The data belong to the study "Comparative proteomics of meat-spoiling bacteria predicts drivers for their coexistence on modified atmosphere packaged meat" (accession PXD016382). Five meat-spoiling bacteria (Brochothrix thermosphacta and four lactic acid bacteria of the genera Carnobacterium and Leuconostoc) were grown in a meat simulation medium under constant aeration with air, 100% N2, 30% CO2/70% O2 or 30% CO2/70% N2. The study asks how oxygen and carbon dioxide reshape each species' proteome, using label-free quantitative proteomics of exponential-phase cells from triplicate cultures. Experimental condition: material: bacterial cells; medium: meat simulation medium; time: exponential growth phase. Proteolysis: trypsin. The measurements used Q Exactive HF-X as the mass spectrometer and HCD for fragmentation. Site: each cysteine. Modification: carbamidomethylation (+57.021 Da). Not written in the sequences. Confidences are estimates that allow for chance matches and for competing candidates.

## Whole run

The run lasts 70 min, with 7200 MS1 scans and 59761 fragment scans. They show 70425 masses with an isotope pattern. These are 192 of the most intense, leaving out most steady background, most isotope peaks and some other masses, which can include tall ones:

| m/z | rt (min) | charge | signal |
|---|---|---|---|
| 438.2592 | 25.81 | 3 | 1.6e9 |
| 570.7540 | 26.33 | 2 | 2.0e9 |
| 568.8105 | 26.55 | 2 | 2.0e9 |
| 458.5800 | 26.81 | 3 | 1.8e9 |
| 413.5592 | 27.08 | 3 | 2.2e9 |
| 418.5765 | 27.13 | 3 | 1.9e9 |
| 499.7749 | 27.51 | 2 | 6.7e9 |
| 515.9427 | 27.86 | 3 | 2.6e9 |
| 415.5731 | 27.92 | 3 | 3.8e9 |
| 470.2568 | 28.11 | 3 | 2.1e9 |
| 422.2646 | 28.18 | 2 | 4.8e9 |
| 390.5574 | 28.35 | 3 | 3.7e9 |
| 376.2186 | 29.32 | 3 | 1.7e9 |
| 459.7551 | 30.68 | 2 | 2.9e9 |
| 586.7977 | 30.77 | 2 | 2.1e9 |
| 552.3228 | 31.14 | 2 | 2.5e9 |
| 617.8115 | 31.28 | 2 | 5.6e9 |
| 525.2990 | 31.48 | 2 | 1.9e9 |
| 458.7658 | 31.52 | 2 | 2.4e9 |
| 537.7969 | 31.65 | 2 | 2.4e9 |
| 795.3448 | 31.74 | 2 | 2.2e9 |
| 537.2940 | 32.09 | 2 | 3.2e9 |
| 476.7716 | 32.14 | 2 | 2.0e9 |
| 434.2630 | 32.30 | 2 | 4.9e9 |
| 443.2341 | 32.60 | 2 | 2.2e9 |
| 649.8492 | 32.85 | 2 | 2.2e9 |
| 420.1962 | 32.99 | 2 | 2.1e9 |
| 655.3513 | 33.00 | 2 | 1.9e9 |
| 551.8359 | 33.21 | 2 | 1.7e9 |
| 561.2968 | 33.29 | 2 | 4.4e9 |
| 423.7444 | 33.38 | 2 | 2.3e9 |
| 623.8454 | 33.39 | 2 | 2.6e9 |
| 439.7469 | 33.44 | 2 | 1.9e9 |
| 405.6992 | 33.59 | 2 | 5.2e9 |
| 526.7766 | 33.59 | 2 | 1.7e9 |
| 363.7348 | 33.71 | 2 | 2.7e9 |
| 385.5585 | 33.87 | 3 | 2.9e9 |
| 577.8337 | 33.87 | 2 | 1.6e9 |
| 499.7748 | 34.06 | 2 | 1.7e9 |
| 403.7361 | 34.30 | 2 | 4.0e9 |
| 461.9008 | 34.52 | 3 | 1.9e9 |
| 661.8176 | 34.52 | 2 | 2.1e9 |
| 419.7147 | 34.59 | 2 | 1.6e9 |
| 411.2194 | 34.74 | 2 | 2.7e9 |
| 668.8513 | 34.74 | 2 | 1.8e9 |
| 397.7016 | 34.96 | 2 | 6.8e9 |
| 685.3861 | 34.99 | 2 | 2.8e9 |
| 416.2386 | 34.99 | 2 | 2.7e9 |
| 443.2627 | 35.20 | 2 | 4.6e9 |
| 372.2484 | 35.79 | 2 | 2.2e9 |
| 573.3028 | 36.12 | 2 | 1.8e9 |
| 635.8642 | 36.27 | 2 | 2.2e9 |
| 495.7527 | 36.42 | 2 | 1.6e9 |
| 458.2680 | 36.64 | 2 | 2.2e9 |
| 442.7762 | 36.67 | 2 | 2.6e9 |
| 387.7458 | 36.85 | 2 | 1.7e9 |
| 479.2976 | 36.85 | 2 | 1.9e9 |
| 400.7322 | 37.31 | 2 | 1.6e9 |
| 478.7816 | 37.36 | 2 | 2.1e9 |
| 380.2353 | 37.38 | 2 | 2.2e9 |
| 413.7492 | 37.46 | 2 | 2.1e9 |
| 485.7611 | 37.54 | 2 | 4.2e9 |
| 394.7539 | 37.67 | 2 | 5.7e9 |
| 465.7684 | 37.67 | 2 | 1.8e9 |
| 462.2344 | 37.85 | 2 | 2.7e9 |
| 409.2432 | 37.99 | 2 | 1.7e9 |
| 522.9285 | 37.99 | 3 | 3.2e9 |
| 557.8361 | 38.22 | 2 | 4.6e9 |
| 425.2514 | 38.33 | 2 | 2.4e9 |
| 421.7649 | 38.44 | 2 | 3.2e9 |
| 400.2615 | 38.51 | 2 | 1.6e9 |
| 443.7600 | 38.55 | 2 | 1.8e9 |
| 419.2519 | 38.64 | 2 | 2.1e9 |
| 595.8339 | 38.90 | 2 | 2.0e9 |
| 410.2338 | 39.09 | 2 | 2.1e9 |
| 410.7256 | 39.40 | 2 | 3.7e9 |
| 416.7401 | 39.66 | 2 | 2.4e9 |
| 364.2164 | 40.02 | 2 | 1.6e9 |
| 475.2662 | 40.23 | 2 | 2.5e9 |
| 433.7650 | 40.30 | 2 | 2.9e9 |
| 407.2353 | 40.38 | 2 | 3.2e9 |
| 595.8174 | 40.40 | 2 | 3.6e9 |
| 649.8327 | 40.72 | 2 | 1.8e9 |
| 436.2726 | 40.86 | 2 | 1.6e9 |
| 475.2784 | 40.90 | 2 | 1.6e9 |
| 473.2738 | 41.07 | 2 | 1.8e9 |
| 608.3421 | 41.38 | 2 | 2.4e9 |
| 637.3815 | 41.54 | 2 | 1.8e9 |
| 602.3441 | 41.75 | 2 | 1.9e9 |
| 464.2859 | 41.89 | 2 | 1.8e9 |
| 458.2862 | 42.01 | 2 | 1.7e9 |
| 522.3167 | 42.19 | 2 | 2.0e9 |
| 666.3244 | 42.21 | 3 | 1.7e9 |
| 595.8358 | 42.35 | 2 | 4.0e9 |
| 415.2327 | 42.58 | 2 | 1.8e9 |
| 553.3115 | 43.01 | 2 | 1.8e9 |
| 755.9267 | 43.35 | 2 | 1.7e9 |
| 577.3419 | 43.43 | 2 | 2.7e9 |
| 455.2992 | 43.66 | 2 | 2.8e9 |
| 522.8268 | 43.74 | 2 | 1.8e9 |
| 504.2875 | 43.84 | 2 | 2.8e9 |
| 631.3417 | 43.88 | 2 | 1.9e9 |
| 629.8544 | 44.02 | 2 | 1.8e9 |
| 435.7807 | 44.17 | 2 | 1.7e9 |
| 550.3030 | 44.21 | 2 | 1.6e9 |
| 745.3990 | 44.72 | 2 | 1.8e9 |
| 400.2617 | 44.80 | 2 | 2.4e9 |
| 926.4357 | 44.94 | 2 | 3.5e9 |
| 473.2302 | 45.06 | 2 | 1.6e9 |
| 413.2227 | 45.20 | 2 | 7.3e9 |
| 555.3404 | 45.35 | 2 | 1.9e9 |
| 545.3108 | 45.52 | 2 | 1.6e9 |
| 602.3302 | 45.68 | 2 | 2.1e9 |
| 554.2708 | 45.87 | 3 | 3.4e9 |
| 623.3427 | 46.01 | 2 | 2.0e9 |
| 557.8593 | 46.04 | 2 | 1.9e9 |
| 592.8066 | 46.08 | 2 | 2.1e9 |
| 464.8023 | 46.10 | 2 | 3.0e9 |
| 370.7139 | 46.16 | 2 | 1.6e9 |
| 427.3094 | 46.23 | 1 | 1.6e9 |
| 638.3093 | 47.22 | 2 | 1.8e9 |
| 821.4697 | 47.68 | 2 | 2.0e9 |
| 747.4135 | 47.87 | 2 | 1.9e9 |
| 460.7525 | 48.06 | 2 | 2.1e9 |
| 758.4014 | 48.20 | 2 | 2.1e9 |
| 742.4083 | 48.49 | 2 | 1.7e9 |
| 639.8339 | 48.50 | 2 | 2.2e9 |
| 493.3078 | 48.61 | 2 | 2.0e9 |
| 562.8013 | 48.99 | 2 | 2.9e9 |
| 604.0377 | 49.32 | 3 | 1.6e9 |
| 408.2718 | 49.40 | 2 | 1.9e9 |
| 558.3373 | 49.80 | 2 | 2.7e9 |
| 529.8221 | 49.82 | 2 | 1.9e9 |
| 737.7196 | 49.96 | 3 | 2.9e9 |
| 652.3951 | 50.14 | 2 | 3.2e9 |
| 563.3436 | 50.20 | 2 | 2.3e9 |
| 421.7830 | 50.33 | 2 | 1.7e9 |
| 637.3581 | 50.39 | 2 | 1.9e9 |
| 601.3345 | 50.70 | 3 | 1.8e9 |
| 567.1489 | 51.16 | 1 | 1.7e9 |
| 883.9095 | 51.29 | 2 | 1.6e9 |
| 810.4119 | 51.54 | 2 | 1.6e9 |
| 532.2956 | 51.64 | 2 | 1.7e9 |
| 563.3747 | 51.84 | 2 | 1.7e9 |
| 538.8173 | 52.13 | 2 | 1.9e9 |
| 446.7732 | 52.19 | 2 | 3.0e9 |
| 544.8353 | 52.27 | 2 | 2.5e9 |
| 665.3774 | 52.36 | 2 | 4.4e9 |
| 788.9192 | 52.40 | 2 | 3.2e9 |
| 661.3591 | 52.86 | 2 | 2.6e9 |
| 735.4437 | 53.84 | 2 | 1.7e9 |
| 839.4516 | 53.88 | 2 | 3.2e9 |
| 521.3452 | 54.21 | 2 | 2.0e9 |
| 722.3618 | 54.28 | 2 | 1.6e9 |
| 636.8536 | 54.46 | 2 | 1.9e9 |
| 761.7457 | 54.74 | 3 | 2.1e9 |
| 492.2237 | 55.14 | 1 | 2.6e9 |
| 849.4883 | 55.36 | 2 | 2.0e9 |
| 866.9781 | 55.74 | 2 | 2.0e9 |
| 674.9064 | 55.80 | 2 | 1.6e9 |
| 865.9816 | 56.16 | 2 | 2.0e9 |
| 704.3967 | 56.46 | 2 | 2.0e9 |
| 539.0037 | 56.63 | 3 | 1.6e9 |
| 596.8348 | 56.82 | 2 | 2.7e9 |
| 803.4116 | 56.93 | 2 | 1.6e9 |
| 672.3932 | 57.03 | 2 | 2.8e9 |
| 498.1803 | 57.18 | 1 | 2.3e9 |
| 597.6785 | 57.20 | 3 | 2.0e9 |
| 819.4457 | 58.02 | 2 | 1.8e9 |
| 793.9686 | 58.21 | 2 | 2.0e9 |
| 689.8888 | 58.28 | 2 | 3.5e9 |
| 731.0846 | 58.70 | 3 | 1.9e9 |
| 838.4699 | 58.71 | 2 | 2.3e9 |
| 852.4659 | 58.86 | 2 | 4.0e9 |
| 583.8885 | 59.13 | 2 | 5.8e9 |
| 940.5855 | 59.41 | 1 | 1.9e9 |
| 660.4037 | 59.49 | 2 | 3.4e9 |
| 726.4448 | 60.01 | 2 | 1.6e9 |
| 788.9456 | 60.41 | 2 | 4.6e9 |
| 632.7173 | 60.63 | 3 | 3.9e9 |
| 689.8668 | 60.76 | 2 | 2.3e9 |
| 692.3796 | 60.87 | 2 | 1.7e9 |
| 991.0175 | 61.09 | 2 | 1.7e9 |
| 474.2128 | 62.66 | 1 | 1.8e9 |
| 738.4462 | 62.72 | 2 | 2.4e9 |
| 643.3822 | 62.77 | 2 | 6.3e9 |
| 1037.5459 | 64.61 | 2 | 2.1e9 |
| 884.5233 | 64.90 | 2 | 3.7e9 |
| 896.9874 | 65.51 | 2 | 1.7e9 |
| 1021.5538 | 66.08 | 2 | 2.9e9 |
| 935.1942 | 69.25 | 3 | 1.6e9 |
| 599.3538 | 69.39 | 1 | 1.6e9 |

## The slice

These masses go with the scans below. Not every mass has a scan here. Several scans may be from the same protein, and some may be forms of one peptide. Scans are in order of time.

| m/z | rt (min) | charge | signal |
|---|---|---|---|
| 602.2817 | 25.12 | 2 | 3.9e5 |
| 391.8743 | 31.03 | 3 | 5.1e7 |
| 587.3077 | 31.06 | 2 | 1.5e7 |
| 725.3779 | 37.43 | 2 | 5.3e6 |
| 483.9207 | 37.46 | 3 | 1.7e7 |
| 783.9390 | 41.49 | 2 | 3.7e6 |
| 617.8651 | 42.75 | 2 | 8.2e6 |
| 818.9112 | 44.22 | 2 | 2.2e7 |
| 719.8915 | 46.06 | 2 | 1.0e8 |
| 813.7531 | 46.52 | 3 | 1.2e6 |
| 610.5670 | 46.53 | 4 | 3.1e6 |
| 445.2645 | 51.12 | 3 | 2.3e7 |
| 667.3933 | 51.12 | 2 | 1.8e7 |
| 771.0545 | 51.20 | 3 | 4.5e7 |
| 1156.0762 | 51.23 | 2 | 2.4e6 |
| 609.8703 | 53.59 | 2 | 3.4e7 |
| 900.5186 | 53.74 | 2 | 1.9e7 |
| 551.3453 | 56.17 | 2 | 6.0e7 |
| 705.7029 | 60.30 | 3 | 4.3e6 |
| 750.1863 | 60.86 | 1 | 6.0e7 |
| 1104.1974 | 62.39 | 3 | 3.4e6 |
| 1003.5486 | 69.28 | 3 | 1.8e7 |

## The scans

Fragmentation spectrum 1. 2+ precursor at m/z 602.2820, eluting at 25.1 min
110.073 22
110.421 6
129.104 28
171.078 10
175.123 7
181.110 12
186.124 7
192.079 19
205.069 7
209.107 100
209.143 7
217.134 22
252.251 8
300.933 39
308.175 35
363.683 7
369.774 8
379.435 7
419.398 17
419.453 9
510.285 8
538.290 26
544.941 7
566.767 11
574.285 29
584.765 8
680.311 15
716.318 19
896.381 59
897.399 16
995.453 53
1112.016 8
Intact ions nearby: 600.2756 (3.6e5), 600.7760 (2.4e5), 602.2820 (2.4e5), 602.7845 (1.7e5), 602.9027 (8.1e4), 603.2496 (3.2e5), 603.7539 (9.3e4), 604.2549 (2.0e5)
Proposed sequence: AHVTDYSN[Ammonia-loss]ASR (confidence 0.35)
Source protein: a variant or close relative of Glycerol kinase (glpK, A0A1D2L4W1), if the peptide is right
Fragment annotation:
110.073 22 Imm-H
110.421 6 none
129.104 28 none
171.078 10 none
175.123 7 y1
181.110 12 a2
186.124 7 none
192.079 19 none
205.069 7 none
209.107 100 b2
209.143 7 none
217.134 22 none
252.251 8 none
300.933 39 none
308.175 35 b3
363.683 7 none
369.774 8 none
379.435 7 none
419.398 17 none
419.453 9 none
510.285 8 none
538.290 26 none
544.941 7 none
566.767 11 y10++
574.285 29 none
584.765 8 none
680.311 15 y6
716.318 19 none
896.381 59 y8
897.399 16 none
995.453 53 y9
1112.016 8 none

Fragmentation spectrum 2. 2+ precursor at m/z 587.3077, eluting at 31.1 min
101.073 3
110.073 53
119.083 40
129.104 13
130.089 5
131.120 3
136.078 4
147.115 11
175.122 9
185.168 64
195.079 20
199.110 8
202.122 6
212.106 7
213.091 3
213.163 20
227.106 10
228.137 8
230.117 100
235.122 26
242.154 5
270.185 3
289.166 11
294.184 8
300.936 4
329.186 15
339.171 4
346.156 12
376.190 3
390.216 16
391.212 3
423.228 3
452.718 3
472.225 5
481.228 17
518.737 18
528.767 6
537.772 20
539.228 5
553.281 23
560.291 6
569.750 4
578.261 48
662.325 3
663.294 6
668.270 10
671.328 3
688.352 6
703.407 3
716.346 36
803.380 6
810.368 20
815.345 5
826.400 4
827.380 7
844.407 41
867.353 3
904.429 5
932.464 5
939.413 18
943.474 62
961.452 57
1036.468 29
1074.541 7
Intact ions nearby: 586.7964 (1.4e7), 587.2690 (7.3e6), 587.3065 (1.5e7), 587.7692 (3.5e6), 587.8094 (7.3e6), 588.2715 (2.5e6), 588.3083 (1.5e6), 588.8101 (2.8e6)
Proposed sequence: VLGTDQHEFK (confidence 0.99)
Source protein: Glycerol kinase (glpK, A0A1D2L4W1)
Fragment annotation:
101.073 3 Imm-Q
110.073 53 Imm-H
119.083 40 none
129.104 13 y1-H2O
130.089 5 y1-NH3
131.120 3 none
136.078 4 none
147.115 11 y1
175.122 9 none
185.168 64 a2
195.079 20 none
199.110 8 none
202.122 6 none
212.106 7 none
213.091 3 none
213.163 20 b2
227.106 10 none
228.137 8 none
230.117 100 none
235.122 26 none
242.154 5 none
270.185 3 b3
289.166 11 none
294.184 8 y2
300.936 4 none
329.186 15 none
339.171 4 none
346.156 12 none
376.190 3 none
390.216 16 none
391.212 3 none
423.228 3 y3
452.718 3 y7++
472.225 5 y8-H2O++
481.228 17 y8++
518.737 18 none
528.767 6 y9-H2O++
537.772 20 y9++
539.228 5 none
553.281 23 none
560.291 6 y4
569.750 4 none
578.261 48 none
662.325 3 none
663.294 6 none
668.270 10 none
671.328 3 y5-NH3
688.352 6 y5
703.407 3 none
716.346 36 none
803.380 6 y6
810.368 20 none
815.345 5 none
826.400 4 none
827.380 7 none
844.407 41 none
867.353 3 none
904.429 5 y7
932.464 5 none
939.413 18 none
943.474 62 none
961.452 57 y8
1036.468 29 none
1074.541 7 y9
Likely also present: TQVQYYGTGR, charge 2, m/z 586.80; its peaks: 175.12: y1 | 230.12: b2 | 329.19: b3 | 390.22: y4 | 553.28: y5 | 716.35: y6 | 844.41: y7 | 943.47: y8

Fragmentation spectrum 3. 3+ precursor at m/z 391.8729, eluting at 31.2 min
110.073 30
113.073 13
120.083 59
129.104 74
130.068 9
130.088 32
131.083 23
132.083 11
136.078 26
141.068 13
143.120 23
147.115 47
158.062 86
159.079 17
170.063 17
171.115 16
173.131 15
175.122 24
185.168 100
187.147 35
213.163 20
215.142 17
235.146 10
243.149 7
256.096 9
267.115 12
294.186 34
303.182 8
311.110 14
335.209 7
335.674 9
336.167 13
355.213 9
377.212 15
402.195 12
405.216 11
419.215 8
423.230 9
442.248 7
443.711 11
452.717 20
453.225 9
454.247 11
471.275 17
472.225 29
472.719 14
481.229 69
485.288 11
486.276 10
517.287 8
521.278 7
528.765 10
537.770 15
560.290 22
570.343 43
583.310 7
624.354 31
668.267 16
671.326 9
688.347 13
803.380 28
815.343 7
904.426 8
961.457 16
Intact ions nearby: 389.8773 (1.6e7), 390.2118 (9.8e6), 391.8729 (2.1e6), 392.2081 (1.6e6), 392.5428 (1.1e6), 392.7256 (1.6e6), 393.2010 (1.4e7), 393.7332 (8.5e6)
The same neutral mass as scan 2, at another charge and at about the same time. The peaks in common include scan 2's y4, y5, y6, y7, y7++, y8, y8++ and y9++.
Proposed sequence: VLGTDQHEFK (confidence 0.99)
Source protein: Glycerol kinase (glpK, A0A1D2L4W1)
Fragment annotation:
110.073 30 Imm-H
113.073 13 none
120.083 59 Imm-F
129.104 74 y1-H2O
130.068 9 none
130.088 32 y1-NH3
131.083 23 int GT-CO
132.083 11 none
136.078 26 none
141.068 13 int GT-H2O
143.120 23 int LG-CO
147.115 47 y1
158.062 86 none
159.079 17 int GT
170.063 17 none
171.115 16 int LG
173.131 15 none
175.122 24 none
185.168 100 a2
187.147 35 none
213.163 20 b2
215.142 17 none
235.146 10 none
243.149 7 none
256.096 9 none
267.115 12 int HE
294.186 34 y2
303.182 8 none
311.110 14 none
335.209 7 none
335.674 9 y5-H2O++
336.167 13 y5-NH3++
355.213 9 none
377.212 15 none
402.195 12 y6++
405.216 11 y3-H2O
419.215 8 none
423.230 9 y3
442.248 7 none
443.711 11 y7-H2O++
452.717 20 y7++
453.225 9 none
454.247 11 none
471.275 17 none
472.225 29 y8-H2O++
472.719 14 y8-NH3++
481.229 69 y8++
485.288 11 none
486.276 10 none
517.287 8 none
521.278 7 none
528.765 10 y9-H2O++
537.770 15 y9++
560.290 22 y4
570.343 43 none
583.310 7 none
624.354 31 none
668.267 16 none
671.326 9 y5-NH3
688.347 13 y5
803.380 28 y6
815.343 7 none
904.426 8 y7
961.457 16 y8

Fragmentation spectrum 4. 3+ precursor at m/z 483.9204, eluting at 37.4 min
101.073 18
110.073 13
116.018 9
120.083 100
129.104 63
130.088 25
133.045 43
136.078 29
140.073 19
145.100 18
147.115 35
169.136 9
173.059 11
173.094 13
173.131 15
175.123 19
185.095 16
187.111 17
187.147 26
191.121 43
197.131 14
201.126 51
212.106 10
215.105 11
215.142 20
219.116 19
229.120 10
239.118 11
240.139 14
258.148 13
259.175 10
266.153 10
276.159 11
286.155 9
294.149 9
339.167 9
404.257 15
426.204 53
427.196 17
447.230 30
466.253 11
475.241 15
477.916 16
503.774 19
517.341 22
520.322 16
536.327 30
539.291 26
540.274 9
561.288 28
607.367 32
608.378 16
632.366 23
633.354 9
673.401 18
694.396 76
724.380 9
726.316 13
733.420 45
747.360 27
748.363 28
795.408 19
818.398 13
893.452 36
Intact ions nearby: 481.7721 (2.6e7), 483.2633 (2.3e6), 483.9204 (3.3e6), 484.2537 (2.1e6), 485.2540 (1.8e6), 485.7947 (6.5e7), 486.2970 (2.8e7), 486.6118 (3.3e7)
Proposed sequence: QTVDICTDLKEK (confidence 0.99)
Source protein: Glycerol kinase (glpK, A0A1D2L4W1)
Fragment annotation:
101.073 18 a1
110.073 13 none
116.018 9 none
120.083 100 none
129.104 63 y1-H2O
130.088 25 y1-NH3
133.045 43 Imm-C(cam)
136.078 29 none
140.073 19 none
145.100 18 none
147.115 35 y1
169.136 9 none
173.059 11 none
173.094 13 none
173.131 15 none
175.123 19 none
185.095 16 none
187.111 17 none
187.147 26 none
191.121 43 none
197.131 14 none
201.126 51 none
212.106 10 b2-H2O
215.105 11 none
215.142 20 none
219.116 19 none
229.120 10 none
239.118 11 none
240.139 14 none
258.148 13 y2-H2O
259.175 10 y4++
266.153 10 none
276.159 11 y2
286.155 9 none
294.149 9 none
339.167 9 none
404.257 15 y3
426.204 53 b4-H2O
427.196 17 none
447.230 30 y7++
466.253 11 none
475.241 15 none
477.916 16 prec-H2O+++
503.774 19 y8++
517.341 22 y4
520.322 16 none
536.327 30 none
539.291 26 b5-H2O
540.274 9 b5-NH3
561.288 28 y9++
607.367 32 none
608.378 16 none
632.366 23 y5
633.354 9 none
673.401 18 none
694.396 76 none
724.380 9 none
726.316 13 none
733.420 45 y6
747.360 27 none
748.363 28 none
795.408 19 none
818.398 13 none
893.452 36 y7

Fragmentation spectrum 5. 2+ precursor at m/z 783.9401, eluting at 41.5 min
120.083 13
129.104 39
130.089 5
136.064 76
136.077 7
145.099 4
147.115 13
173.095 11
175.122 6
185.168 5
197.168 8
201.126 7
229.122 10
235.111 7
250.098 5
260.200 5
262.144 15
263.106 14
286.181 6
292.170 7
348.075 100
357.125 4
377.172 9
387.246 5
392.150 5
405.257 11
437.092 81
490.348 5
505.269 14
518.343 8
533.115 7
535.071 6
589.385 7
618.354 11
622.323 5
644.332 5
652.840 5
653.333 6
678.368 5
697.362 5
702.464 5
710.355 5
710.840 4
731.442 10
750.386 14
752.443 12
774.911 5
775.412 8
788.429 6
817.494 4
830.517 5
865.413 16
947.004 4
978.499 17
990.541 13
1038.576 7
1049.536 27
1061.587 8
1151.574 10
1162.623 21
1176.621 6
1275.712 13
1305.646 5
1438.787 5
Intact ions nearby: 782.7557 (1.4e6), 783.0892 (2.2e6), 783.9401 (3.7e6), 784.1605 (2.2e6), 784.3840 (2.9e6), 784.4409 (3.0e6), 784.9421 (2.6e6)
Proposed sequence: KYILAIDQGTTSTR (confidence 0.50) or KYILALDQGTTSTR (confidence 0.50)
Source protein: Glycerol kinase (glpK, A0A1D2L4W1)
Fragment annotation (first sequence):
120.083 13 none
129.104 39 none
130.089 5 none
136.064 76 none
136.077 7 Imm-Y
145.099 4 none
147.115 13 none
173.095 11 none
175.122 6 y1
185.168 5 none
197.168 8 none
201.126 7 none
229.122 10 none
235.111 7 none
250.098 5 none
260.200 5 none
262.144 15 none
263.106 14 none
286.181 6 none
292.170 7 b2
348.075 100 none
357.125 4 none
377.172 9 none
387.246 5 b3-H2O
392.150 5 none
405.257 11 b3
437.092 81 none
490.348 5 a4
505.269 14 none
518.343 8 b4
533.115 7 none
535.071 6 none
589.385 7 b5
618.354 11 none
622.323 5 y6
644.332 5 none
652.840 5 none
653.333 6 none
678.368 5 none
697.362 5 none
702.464 5 b6
710.355 5 none
710.840 4 none
731.442 10 none
750.386 14 y7
752.443 12 none
774.911 5 none
775.412 8 none
788.429 6 none
817.494 4 b7
830.517 5 none
865.413 16 y8
947.004 4 none
978.499 17 y9
990.541 13 none
1038.576 7 none
1049.536 27 y10
1061.587 8 none
1151.574 10 none
1162.623 21 y11
1176.621 6 none
1275.712 13 y12
1305.646 5 none
1438.787 5 y13
Likely also present: FDENACVIIKDDK, charge 2, m/z 783.89; its peaks: 147.12: y1 | 262.14: y2 | 263.11: b2 | 377.17: y3 | 392.15: b3 | 505.27: y4 | 618.35: y5 | 731.44: y6 | 990.54: y8 | 1061.59: y9

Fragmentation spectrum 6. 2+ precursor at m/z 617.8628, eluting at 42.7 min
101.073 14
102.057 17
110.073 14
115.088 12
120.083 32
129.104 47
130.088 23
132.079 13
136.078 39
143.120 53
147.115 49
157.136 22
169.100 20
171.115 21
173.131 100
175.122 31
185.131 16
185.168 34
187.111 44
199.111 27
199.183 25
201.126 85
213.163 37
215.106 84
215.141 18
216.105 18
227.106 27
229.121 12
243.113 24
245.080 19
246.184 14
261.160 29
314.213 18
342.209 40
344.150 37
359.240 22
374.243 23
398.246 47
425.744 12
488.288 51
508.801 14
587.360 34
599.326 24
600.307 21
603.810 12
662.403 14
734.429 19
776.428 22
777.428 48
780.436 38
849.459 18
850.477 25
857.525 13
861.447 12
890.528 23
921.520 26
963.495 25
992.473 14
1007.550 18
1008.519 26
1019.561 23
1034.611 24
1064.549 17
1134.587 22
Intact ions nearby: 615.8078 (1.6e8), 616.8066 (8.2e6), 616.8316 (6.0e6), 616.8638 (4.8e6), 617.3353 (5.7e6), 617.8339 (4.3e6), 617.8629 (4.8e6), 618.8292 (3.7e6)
Proposed sequence: TVLATM[Oxidation]SGVLVK (confidence 0.90)
Source protein: Glycerol kinase (glpK, A0A1D2L4W1)
Fragment annotation:
101.073 14 none
102.057 17 none
110.073 14 none
115.088 12 none
120.083 32 none
129.104 47 y1-H2O
130.088 23 y1-NH3
132.079 13 none
136.078 39 none
143.120 53 none
147.115 49 y1
157.136 22 none
169.100 20 none
171.115 21 none
173.131 100 a2
175.122 31 none
185.131 16 none
185.168 34 none
187.111 44 none
199.111 27 none
199.183 25 none
201.126 85 b2
213.163 37 none
215.106 84 none
215.141 18 none
216.105 18 none
227.106 27 none
229.121 12 none
243.113 24 none
245.080 19 none
246.184 14 y2
261.160 29 none
314.213 18 b3
342.209 40 none
344.150 37 none
359.240 22 none
374.243 23 none
398.246 47 none
425.744 12 y8++
488.288 51 none
508.801 14 y10-H2O++
587.360 34 none
599.326 24 none
600.307 21 none
603.810 12 none
662.403 14 none
734.429 19 none
776.428 22 none
777.428 48 none
780.436 38 none
849.459 18 none
850.477 25 y8
857.525 13 y9-CH4SO
861.447 12 none
890.528 23 none
921.520 26 y9
963.495 25 none
992.473 14 none
1007.550 18 none
1008.519 26 none
1019.561 23 none
1034.611 24 y10
1064.549 17 none
1134.587 22 none

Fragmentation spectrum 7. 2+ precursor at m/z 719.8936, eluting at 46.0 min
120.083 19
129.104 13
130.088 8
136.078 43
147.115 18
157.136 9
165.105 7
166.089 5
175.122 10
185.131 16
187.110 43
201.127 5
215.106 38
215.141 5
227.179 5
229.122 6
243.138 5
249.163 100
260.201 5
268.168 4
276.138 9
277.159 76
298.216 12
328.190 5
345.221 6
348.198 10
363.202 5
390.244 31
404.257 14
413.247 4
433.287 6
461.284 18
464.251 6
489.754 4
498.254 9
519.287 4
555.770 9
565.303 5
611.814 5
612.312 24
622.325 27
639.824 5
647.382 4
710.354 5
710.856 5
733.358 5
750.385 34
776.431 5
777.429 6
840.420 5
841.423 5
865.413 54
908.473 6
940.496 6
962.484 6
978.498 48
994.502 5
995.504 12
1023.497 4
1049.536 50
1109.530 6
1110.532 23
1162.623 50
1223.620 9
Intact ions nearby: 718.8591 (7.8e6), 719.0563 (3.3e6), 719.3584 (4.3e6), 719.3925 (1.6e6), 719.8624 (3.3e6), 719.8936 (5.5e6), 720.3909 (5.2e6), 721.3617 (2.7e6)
Proposed sequence: YILAIDQGTTSTR (confidence 0.50) or YILALDQGTTSTR (confidence 0.50)
Source protein: Glycerol kinase (glpK, A0A1D2L4W1)
Fragment annotation (first sequence):
120.083 19 none
129.104 13 none
130.088 8 none
136.078 43 Imm-Y
147.115 18 none
157.136 9 int LA-CO
165.105 7 none
166.089 5 none
175.122 10 y1
185.131 16 int LA
187.110 43 none
201.127 5 int ID-CO
215.106 38 none
215.141 5 none
227.179 5 int IL
229.122 6 int ID
243.138 5 none
249.163 100 a2
260.201 5 none
268.168 4 none
276.138 9 none
277.159 76 b2
298.216 12 int ILA
328.190 5 none
345.221 6 none
348.198 10 none
363.202 5 y3
390.244 31 b3
404.257 14 none
413.247 4 int LAID
433.287 6 a4
461.284 18 b4
464.251 6 y4
489.754 4 y9++
498.254 9 none
519.287 4 none
555.770 9 none
565.303 5 y5
611.814 5 none
612.312 24 none
622.325 27 y6
639.824 5 none
647.382 4 none
710.354 5 none
710.856 5 none
733.358 5 y7-NH3
750.385 34 y7
776.431 5 none
777.429 6 none
840.420 5 none
841.423 5 none
865.413 54 y8
908.473 6 none
940.496 6 none
962.484 6 none
978.498 48 y9
994.502 5 none
995.504 12 none
1023.497 4 none
1049.536 50 y10
1109.530 6 none
1110.532 23 none
1162.623 50 y11
1223.620 9 none
Likely also present: DVIDSMEKDSGIK, charge 2, m/z 718.86; its peaks: 147.12: y1 | 215.11: b2 | 260.20: y2 | 328.19: b3 | 404.26: y4 | 519.29: y5 | 647.38: y6 | 776.43: y7 | 994.50: y9 | 1109.53: y10

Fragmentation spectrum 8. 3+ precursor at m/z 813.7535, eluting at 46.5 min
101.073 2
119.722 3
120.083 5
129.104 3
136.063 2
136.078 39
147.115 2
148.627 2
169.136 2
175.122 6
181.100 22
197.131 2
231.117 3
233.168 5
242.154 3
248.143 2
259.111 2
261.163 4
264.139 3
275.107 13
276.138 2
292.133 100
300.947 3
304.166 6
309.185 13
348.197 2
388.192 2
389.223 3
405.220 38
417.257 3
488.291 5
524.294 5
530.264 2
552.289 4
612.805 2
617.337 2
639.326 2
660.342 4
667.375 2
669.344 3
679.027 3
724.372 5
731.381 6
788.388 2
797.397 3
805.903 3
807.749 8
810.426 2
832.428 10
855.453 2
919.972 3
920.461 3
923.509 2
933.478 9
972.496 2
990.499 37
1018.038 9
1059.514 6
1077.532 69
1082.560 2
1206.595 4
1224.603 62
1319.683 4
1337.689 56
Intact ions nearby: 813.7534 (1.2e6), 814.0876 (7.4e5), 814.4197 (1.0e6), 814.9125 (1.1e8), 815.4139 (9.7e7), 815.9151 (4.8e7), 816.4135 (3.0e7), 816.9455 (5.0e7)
Proposed sequence: QFEPVEGTEKEELLYEGWKK (confidence 0.90)
Source protein: a variant or close relative of Glycerol kinase (glpK, A0A1D2L4W1)
Fragment annotation:
101.073 2 a1
119.722 3 none
120.083 5 Imm-F
129.104 3 y1-H2O
136.063 2 none
136.078 39 Imm-Y
147.115 2 y1
148.627 2 none
169.136 2 none
175.122 6 none
181.100 22 none
197.131 2 none
231.117 3 none
233.168 5 none
242.154 3 none
248.143 2 a2
259.111 2 b2-NH3
261.163 4 none
264.139 3 none
275.107 13 none
276.138 2 b2
292.133 100 none
300.947 3 none
304.166 6 none
309.185 13 none
348.197 2 none
388.192 2 none
389.223 3 none
405.220 38 none
417.257 3 none
488.291 5 none
524.294 5 none
530.264 2 none
552.289 4 none
612.805 2 none
617.337 2 none
639.326 2 none
660.342 4 none
667.375 2 none
669.344 3 none
679.027 3 y17+++
724.372 5 none
731.381 6 none
788.388 2 none
797.397 3 none
805.903 3 none
807.749 8 prec-H2O+++
810.426 2 y6
832.428 10 none
855.453 2 y14++
919.972 3 y15++
920.461 3 none
923.509 2 y7
933.478 9 none
972.496 2 none
990.499 37 none
1018.038 9 y17++
1059.514 6 none
1077.532 69 none
1082.560 2 y18++
1206.595 4 none
1224.603 62 none
1319.683 4 none
1337.689 56 none

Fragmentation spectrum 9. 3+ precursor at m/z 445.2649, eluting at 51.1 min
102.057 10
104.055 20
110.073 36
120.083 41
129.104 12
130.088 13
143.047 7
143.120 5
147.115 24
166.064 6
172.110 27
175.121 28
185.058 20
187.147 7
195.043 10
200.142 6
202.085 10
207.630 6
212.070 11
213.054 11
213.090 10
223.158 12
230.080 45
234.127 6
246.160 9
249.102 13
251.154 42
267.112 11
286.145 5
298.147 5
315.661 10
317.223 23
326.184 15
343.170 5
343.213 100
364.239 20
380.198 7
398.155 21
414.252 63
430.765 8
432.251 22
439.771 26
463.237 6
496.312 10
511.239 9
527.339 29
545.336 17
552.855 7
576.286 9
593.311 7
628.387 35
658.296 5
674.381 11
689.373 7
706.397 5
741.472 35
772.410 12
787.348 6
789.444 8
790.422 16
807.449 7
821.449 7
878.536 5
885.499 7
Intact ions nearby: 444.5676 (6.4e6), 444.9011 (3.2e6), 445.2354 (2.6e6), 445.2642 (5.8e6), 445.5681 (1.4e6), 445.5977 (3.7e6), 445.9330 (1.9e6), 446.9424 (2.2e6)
Proposed sequence: DNILHLTIAPAR (confidence 0.99)
Source protein: N5-carboxyaminoimidazole ribonucleotide synthase (purK, A0A1D2K8D7)
Fragment annotation:
102.057 10 none
104.055 20 none
110.073 36 Imm-H
120.083 41 none
129.104 12 none
130.088 13 none
143.047 7 none
143.120 5 none
147.115 24 none
166.064 6 none
172.110 27 y3++
175.121 28 y1
185.058 20 none
187.147 7 none
195.043 10 none
200.142 6 none
202.085 10 a2
207.630 6 y4++
212.070 11 b2-H2O
213.054 11 b2-NH3
213.090 10 none
223.158 12 int LH-CO
230.080 45 b2
234.127 6 none
246.160 9 y2
249.102 13 none
251.154 42 int LH
267.112 11 none
286.145 5 none
298.147 5 none
315.661 10 none
317.223 23 none
326.184 15 y3-NH3
343.170 5 b3
343.213 100 y3
364.239 20 int ILH
380.198 7 none
398.155 21 none
414.252 63 y4
430.765 8 y8-H2O++
432.251 22 none
439.771 26 y8++
463.237 6 none
496.312 10 y9++
511.239 9 none
527.339 29 y5
545.336 17 none
552.855 7 y10++
576.286 9 b5-NH3
593.311 7 b5
628.387 35 y6
658.296 5 none
674.381 11 none
689.373 7 b6-NH3
706.397 5 b6
741.472 35 y7
772.410 12 none
787.348 6 none
789.444 8 b7-H2O
790.422 16 b7-NH3
807.449 7 b7
821.449 7 none
878.536 5 y8
885.499 7 none

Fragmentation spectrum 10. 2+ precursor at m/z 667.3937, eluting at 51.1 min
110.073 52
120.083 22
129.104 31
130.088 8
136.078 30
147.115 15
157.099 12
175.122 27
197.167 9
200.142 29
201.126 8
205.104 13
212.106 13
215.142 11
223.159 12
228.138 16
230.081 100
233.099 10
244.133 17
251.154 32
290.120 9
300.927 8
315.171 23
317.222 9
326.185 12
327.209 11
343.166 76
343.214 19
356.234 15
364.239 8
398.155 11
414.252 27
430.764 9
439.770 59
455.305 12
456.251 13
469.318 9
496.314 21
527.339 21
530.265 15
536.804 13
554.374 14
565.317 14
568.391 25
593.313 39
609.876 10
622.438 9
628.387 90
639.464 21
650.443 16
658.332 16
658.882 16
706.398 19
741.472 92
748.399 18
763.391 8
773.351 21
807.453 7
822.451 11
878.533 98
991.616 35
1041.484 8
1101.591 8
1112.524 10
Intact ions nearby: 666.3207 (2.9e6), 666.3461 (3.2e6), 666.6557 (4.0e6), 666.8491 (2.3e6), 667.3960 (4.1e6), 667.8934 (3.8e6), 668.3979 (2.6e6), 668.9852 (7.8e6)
Same neutral mass as scan 9, at another charge and at about the same time. The peaks in common include scan 9's y3, y4, y5, y6, y7, y8, y8++ and y9++.
Proposed sequence: DNILHLTIAPAR (confidence 0.99)
Source protein: N5-carboxyaminoimidazole ribonucleotide synthase (purK, A0A1D2K8D7)
Fragment annotation:
110.073 52 Imm-H
120.083 22 none
129.104 31 none
130.088 8 none
136.078 30 none
147.115 15 none
157.099 12 none
175.122 27 y1
197.167 9 none
200.142 29 int NI-CO
201.126 8 none
205.104 13 none
212.106 13 none
215.142 11 int LT
223.159 12 int LH-CO
228.138 16 int NI
230.081 100 b2
233.099 10 none
244.133 17 none
251.154 32 int LH
290.120 9 none
300.927 8 none
315.171 23 a3
317.222 9 none
326.185 12 y3-NH3
327.209 11 none
343.166 76 b3
343.214 19 y3
356.234 15 none
364.239 8 int ILH
398.155 11 none
414.252 27 y4
430.764 9 y8-H2O++
439.770 59 y8++
455.305 12 none
456.251 13 b4
469.318 9 none
496.314 21 y9++
527.339 21 y5
530.265 15 none
536.804 13 none
554.374 14 none
565.317 14 a5
568.391 25 none
593.313 39 b5
609.876 10 y11++
622.438 9 none
628.387 90 y6
639.464 21 none
650.443 16 none
658.332 16 none
658.882 16 prec-NH3++
706.398 19 b6
741.472 92 y7
748.399 18 none
763.391 8 none
773.351 21 none
807.453 7 b7
822.451 11 none
878.533 98 y8
991.616 35 y9
1041.484 8 none
1101.591 8 none
1112.524 10 none

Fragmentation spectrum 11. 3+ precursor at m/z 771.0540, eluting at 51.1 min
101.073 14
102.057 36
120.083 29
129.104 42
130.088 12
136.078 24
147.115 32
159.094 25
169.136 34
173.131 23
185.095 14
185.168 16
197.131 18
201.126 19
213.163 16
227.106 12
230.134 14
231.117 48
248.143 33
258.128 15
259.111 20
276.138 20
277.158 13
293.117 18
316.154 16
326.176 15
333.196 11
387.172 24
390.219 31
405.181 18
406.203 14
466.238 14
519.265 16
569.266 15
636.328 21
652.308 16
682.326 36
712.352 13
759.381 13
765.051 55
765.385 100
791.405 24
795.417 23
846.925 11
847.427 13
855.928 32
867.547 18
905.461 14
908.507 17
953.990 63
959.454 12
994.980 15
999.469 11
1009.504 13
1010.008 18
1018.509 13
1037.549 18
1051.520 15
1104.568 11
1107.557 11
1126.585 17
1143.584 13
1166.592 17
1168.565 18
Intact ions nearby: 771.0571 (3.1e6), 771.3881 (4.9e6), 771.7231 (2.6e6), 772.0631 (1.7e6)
Relative to scan 8, this peptide measures about 128.10 Da lighter. Shared peaks include that scan's b2 and y1. Moved by the same mass, divided by the ion's charge: that scan's y6 to 682.33 (y5 here), y7 to 795.42 (y6 here), y14++ to 791.41 (y13++ here), y15++ to 855.93 (y14++ here), y17++ to 953.99 (y16++ here).
Proposed sequence: QFEPVEGTEKEELLYEGWK (confidence 0.99)
Source protein: a variant or close relative of Glycerol kinase (glpK, A0A1D2L4W1)
Fragment annotation:
101.073 14 a1
102.057 36 Imm-E
120.083 29 Imm-F
129.104 42 y1-H2O
130.088 12 y1-NH3
136.078 24 Imm-Y
147.115 32 y1
159.094 25 Imm-W
169.136 34 int PV-CO
173.131 23 none
185.095 14 none
185.168 16 none
197.131 18 int PV
201.126 19 none
213.163 16 none
227.106 12 int EP
230.134 14 none
231.117 48 none
248.143 33 a2
258.128 15 b2-H2O
259.111 20 b2-NH3
276.138 20 b2
277.158 13 int LY
293.117 18 int YE
316.154 16 none
326.176 15 int EPV
333.196 11 y2
387.172 24 b3-H2O
390.219 31 y3
405.181 18 b3
406.203 14 int LYE
466.238 14 none
519.265 16 y4
569.266 15 none
636.328 21 y16+++
652.308 16 none
682.326 36 y5
712.352 13 none
759.381 13 none
765.051 55 prec-H2O+++
765.385 100 prec-NH3+++
791.405 24 y13++
795.417 23 y6
846.925 11 y14-H2O++
847.427 13 y14-H2O++ M+1
855.928 32 y14++
867.547 18 none
905.461 14 y15++
908.507 17 y7
953.990 63 y16++
959.454 12 none
994.980 15 none
999.469 11 b9-H2O
1009.504 13 y17-H2O++
1010.008 18 y17-NH3++
1018.509 13 y17++
1037.549 18 y8
1051.520 15 none
1104.568 11 none
1107.557 11 none
1126.585 17 none
1143.584 13 none
1166.592 17 y9
1168.565 18 none

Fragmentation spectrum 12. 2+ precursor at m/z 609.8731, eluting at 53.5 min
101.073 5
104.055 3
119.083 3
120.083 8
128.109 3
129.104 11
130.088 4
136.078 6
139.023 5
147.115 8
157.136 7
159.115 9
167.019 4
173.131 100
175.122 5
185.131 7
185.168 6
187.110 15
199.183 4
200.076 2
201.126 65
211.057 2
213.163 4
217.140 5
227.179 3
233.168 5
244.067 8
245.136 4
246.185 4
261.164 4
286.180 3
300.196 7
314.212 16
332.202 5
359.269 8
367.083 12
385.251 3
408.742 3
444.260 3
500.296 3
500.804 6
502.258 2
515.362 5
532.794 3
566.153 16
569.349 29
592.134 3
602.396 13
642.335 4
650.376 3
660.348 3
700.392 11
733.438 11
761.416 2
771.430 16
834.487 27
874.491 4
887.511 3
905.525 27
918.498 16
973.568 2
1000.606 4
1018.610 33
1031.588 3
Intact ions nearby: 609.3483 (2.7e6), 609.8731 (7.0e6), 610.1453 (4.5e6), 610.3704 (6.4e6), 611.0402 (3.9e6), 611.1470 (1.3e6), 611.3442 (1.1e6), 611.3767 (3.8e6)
Compared with scan 6, this peptide measures about 15.98 Da lighter. Recurring here: that scan's b2, b3, y1 and y2. Moved by the same mass: that scan's y8 to 834.49, y9 to 905.53, y10 to 1018.61.
Proposed sequence: TVLATMSGVLVK (confidence 0.90)
Source protein: Glycerol kinase (glpK, A0A1D2L4W1)
Fragment annotation:
101.073 5 none
104.055 3 Imm-M
119.083 3 none
120.083 8 none
128.109 3 none
129.104 11 y1-H2O
130.088 4 y1-NH3
136.078 6 none
139.023 5 none
147.115 8 y1
157.136 7 int LA-CO
159.115 9 none
167.019 4 none
173.131 100 a2
175.122 5 none
185.131 7 int LA
185.168 6 int VL-CO
187.110 15 none
199.183 4 none
200.076 2 none
201.126 65 b2
211.057 2 none
213.163 4 int VL
217.140 5 none
227.179 3 none
233.168 5 none
244.067 8 none
245.136 4 none
246.185 4 y2
261.164 4 none
286.180 3 int LAT
300.196 7 none
314.212 16 b3
332.202 5 none
359.269 8 y3
367.083 12 none
385.251 3 b4
408.742 3 y8-H2O++
444.260 3 y9-H2O++
500.296 3 none
500.804 6 y10-H2O++
502.258 2 none
515.362 5 y5
532.794 3 none
566.153 16 none
569.349 29 none
592.134 3 none
602.396 13 y6
642.335 4 none
650.376 3 none
660.348 3 none
700.392 11 none
733.438 11 y7
761.416 2 none
771.430 16 none
834.487 27 y8
874.491 4 none
887.511 3 y9-H2O
905.525 27 y9
918.498 16 none
973.568 2 none
1000.606 4 y10-H2O
1018.610 33 y10
1031.588 3 none

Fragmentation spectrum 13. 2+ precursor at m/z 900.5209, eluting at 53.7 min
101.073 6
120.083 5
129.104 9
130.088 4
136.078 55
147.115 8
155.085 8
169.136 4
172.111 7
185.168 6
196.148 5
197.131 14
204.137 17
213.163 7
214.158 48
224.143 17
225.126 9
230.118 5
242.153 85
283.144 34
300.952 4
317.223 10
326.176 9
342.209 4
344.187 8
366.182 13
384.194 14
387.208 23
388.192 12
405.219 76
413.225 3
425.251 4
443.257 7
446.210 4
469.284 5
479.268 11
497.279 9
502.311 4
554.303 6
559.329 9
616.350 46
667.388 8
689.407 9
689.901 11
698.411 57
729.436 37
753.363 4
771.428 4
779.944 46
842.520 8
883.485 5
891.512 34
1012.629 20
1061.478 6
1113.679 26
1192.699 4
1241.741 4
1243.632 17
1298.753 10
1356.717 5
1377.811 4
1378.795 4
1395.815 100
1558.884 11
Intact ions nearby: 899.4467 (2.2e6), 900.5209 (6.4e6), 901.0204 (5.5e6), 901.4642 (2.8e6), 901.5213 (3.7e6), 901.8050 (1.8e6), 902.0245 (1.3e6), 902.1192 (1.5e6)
Proposed sequence: QLYPGQTIGIIGGGQLGK (confidence 0.99)
Source protein: N5-carboxyaminoimidazole ribonucleotide synthase (purK, A0A1D2K8D7)
Fragment annotation:
101.073 6 a1
120.083 5 none
129.104 9 y1-H2O
130.088 4 y1-NH3
136.078 55 Imm-Y
147.115 8 y1
155.085 8 int PG
169.136 4 none
172.111 7 none
185.168 6 none
196.148 5 none
197.131 14 none
204.137 17 y2
213.163 7 none
214.158 48 a2
224.143 17 b2-H2O
225.126 9 b2-NH3
230.118 5 int QT
242.153 85 b2
283.144 34 int PGQ
300.952 4 none
317.223 10 y3
326.176 9 none
342.209 4 none
344.187 8 none
366.182 13 none
384.194 14 int PGQT
387.208 23 b3-H2O
388.192 12 b3-NH3
405.219 76 b3
413.225 3 none
425.251 4 none
443.257 7 none
446.210 4 int YPGQ
469.284 5 none
479.268 11 none
497.279 9 int PGQTI
502.311 4 y5
554.303 6 int PGQTIG
559.329 9 y6
616.350 46 y7
667.388 8 none
689.407 9 y15-H2O++
689.901 11 y15-NH3++
698.411 57 y15++
729.436 37 y8
753.363 4 none
771.428 4 y16-NH3++
779.944 46 y16++
842.520 8 y9
883.485 5 b8-H2O
891.512 34 prec-H2O++
1012.629 20 y11
1061.478 6 none
1113.679 26 y12
1192.699 4 none
1241.741 4 y13
1243.632 17 none
1298.753 10 y14
1356.717 5 none
1377.811 4 y15-H2O
1378.795 4 y15-NH3
1395.815 100 y15
1558.884 11 y16

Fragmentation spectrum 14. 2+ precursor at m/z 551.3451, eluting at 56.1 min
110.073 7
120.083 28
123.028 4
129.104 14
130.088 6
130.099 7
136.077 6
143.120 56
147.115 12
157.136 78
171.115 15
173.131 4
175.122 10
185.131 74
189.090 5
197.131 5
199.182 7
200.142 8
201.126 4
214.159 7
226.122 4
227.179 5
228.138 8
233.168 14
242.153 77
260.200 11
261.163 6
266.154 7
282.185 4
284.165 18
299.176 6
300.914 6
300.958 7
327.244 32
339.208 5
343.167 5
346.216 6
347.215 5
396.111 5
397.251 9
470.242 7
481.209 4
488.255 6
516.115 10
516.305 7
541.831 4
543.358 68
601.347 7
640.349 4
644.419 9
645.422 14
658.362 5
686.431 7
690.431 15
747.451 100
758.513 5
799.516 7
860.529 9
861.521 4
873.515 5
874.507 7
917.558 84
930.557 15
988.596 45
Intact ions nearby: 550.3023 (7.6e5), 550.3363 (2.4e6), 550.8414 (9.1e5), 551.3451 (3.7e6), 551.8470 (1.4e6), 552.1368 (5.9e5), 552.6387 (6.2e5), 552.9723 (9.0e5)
Proposed sequence: IAGIGFPSVLK (confidence 0.99)
Source protein: N5-carboxyaminoimidazole ribonucleotide synthase (purK, A0A1D2K8D7)
Fragment annotation:
110.073 7 none
120.083 28 Imm-F
123.028 4 none
129.104 14 y1-H2O
130.088 6 y1-NH3
130.099 7 none
136.077 6 none
143.120 56 int GI-CO
147.115 12 y1
157.136 78 a2
171.115 15 int GI
173.131 4 none
175.122 10 none
185.131 74 b2
189.090 5 none
197.131 5 none
199.182 7 none
200.142 8 none
201.126 4 none
214.159 7 a3
226.122 4 none
227.179 5 none
228.138 8 int GIG
233.168 14 none
242.153 77 b3
260.200 11 y2
261.163 6 none
266.154 7 int PSV-H2O
282.185 4 none
284.165 18 int PSV
299.176 6 int AGIG
300.914 6 none
300.958 7 none
327.244 32 none
339.208 5 none
343.167 5 none
346.216 6 none
347.215 5 none
396.111 5 none
397.251 9 int PSVL
470.242 7 none
481.209 4 none
488.255 6 none
516.115 10 none
516.305 7 none
541.831 4 none
543.358 68 y5
601.347 7 none
640.349 4 none
644.419 9 none
645.422 14 none
658.362 5 none
686.431 7 none
690.431 15 y6
747.451 100 y7
758.513 5 none
799.516 7 none
860.529 9 y8
861.521 4 none
873.515 5 none
874.507 7 none
917.558 84 y9
930.557 15 none
988.596 45 y10

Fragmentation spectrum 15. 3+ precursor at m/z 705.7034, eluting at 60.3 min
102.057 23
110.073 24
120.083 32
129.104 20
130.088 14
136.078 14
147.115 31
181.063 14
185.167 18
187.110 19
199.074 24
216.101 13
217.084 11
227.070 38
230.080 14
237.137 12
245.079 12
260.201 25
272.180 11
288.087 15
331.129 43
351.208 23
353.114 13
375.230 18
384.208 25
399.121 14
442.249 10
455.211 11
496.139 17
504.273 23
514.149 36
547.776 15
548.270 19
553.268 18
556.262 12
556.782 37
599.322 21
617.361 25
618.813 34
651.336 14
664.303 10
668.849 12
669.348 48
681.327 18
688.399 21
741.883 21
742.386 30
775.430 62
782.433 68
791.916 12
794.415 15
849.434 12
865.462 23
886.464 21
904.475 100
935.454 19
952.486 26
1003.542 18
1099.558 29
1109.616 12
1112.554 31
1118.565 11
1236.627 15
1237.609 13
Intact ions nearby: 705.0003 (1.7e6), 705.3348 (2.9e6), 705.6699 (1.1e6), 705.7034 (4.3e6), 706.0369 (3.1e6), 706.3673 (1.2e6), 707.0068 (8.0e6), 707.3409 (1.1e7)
Proposed sequence: M[Oxidation]GHITLLTNDVESALEDLK (confidence 0.99)
Source protein: N5-carboxyaminoimidazole ribonucleotide synthase (purK, A0A1D2K8D7)
Fragment annotation:
102.057 23 Imm-E
110.073 24 Imm-H
120.083 32 none
129.104 20 y1-H2O
130.088 14 y1-NH3
136.078 14 none
147.115 31 y1
181.063 14 none
185.167 18 none
187.110 19 none
199.074 24 int ES-H2O
216.101 13 int TN
217.084 11 int ES
227.070 38 none
230.080 14 int ND
237.137 12 none
245.079 12 none
260.201 25 y2
272.180 11 none
288.087 15 none
331.129 43 int TND
351.208 23 none
353.114 13 none
375.230 18 y3
384.208 25 none
399.121 14 none
442.249 10 b8++
455.211 11 b4
496.139 17 none
504.273 23 y4
514.149 36 none
547.776 15 b10-H2O++
548.270 19 b10-NH3++
553.268 18 none
556.262 12 b5
556.782 37 b10++
599.322 21 none
617.361 25 y5
618.813 34 none
651.336 14 b6-H2O
664.303 10 none
668.849 12 none
669.348 48 b6
681.327 18 none
688.399 21 y6
741.883 21 none
742.386 30 none
775.430 62 y7
782.433 68 b7
791.916 12 none
794.415 15 none
849.434 12 none
865.462 23 none
886.464 21 y8-H2O
904.475 100 y8
935.454 19 none
952.486 26 none
1003.542 18 y9
1099.558 29 none
1109.616 12 none
1112.554 31 b10
1118.565 11 y10
1236.627 15 none
1237.609 13 none
Likely also present: EDGDDVFVHFSAIQSDGFK, charge 3, m/z 705.00; its peaks: 245.08: b2 | 351.21: y3 | 553.27: y5 | 681.33: y6 | 794.42: y7 | 952.49: y9 | 1099.56: y10

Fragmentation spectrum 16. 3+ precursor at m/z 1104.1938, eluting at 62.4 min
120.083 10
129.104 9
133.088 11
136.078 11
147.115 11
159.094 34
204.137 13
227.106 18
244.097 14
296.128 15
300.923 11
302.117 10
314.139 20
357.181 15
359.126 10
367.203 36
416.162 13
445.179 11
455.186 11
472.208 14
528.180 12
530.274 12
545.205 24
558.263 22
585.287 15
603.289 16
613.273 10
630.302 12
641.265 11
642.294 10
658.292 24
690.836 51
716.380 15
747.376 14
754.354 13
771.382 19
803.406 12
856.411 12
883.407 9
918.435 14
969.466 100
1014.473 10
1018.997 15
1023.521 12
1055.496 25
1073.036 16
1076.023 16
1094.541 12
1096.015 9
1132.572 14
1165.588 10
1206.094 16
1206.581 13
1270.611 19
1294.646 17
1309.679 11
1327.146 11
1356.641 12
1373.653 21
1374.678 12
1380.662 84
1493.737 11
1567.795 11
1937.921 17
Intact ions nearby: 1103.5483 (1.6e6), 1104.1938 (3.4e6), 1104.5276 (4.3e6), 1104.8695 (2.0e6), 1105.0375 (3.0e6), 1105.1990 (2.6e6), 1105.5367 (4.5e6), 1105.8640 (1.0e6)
Proposed sequence: WDNELLEM[Oxidation]LNVPESMLPEVHDSSYVYGK (confidence 0.99)
Source protein: a variant or close relative of Glycerol kinase (glpK, A0A1D2L4W1)
Fragment annotation:
120.083 10 none
129.104 9 y1-H2O
133.088 11 none
136.078 11 Imm-Y
147.115 11 y1
159.094 34 Imm-W
204.137 13 y2
227.106 18 int PE
244.097 14 int NE
296.128 15 int PES-H2O
300.923 11 none
302.117 10 b2
314.139 20 int PES
357.181 15 int NEL
359.126 10 int DNE
367.203 36 y3
416.162 13 b3
445.179 11 int PESM
455.186 11 none
472.208 14 int DNEL
528.180 12 b4-NH3
530.274 12 none
545.205 24 b4
558.263 22 int PESML
585.287 15 none
603.289 16 none
613.273 10 none
630.302 12 none
641.265 11 b5-NH3
642.294 10 none
658.292 24 b5
690.836 51 y12++
716.380 15 none
747.376 14 y13++
754.354 13 b6-NH3
771.382 19 b6
803.406 12 y7
856.411 12 y15++
883.407 9 none
918.435 14 y8
969.466 100 y17++
1014.473 10 none
1018.997 15 y18++
1023.521 12 none
1055.496 25 y9
1073.036 16 none
1076.023 16 y19++
1094.541 12 none
1096.015 9 none
1132.572 14 y20++
1165.588 10 none
1206.094 16 y21++
1206.581 13 none
1270.611 19 y22++
1294.646 17 none
1309.679 11 none
1327.146 11 y23++
1356.641 12 b11-NH3
1373.653 21 b11
1374.678 12 y24-H2O++
1380.662 84 y12
1493.737 11 y13
1567.795 11 none
1937.921 17 y17

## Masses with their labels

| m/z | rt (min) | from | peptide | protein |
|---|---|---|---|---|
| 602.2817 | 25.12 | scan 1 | AHVTDYSN[Ammonia-loss]ASR (only a guess) | a variant or close relative of glpK, if the peptide is right |
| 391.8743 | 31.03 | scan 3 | VLGTDQHEFK | glpK |
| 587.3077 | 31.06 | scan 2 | VLGTDQHEFK | glpK |
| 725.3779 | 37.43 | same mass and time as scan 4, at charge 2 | QTVDICTDLKEK | glpK |
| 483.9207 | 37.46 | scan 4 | QTVDICTDLKEK | glpK |
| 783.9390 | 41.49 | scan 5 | KYILAIDQGTTSTR (I or L uncertain) | glpK |
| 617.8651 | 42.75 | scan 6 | TVLATM[Oxidation]SGVLVK | glpK |
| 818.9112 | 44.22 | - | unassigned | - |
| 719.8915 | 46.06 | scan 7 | YILAIDQGTTSTR (I or L uncertain) | glpK |
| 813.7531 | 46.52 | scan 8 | QFEPVEGTEKEELLYEGWKK | a variant or close relative of glpK |
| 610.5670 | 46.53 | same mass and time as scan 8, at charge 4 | QFEPVEGTEKEELLYEGWKK | a variant or close relative of glpK |
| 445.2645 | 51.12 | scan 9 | DNILHLTIAPAR | purK |
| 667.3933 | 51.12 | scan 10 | DNILHLTIAPAR | purK |
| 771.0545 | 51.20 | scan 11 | QFEPVEGTEKEELLYEGWK | a variant or close relative of glpK |
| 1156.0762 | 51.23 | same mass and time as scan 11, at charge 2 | QFEPVEGTEKEELLYEGWK | a variant or close relative of glpK |
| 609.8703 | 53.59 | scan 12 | TVLATMSGVLVK | glpK |
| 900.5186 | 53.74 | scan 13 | QLYPGQTIGIIGGGQLGK | purK |
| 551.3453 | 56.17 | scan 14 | IAGIGFPSVLK | purK |
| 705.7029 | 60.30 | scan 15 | M[Oxidation]GHITLLTNDVESALEDLK | purK |
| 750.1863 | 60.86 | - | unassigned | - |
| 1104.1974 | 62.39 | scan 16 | WDNELLEM[Oxidation]LNVPESMLPEVHDSSYVYGK | a variant or close relative of glpK |
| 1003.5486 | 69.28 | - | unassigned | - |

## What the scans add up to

- Scans 2, 3, 4, 5, 6, 7, 8, 11, 12 and 16: 8 peptides of Glycerol kinase (glpK, A0A1D2L4W1) or of its close relatives. Scan 1 may belong here too.
- Scans 9, 10, 13, 14 and 15: 4 peptides of N5-carboxyaminoimidazole ribonucleotide synthase (purK, A0A1D2K8D7). These scans cover residues 4-21, 137-147, 215-226 and 349-367 of its 373 residues.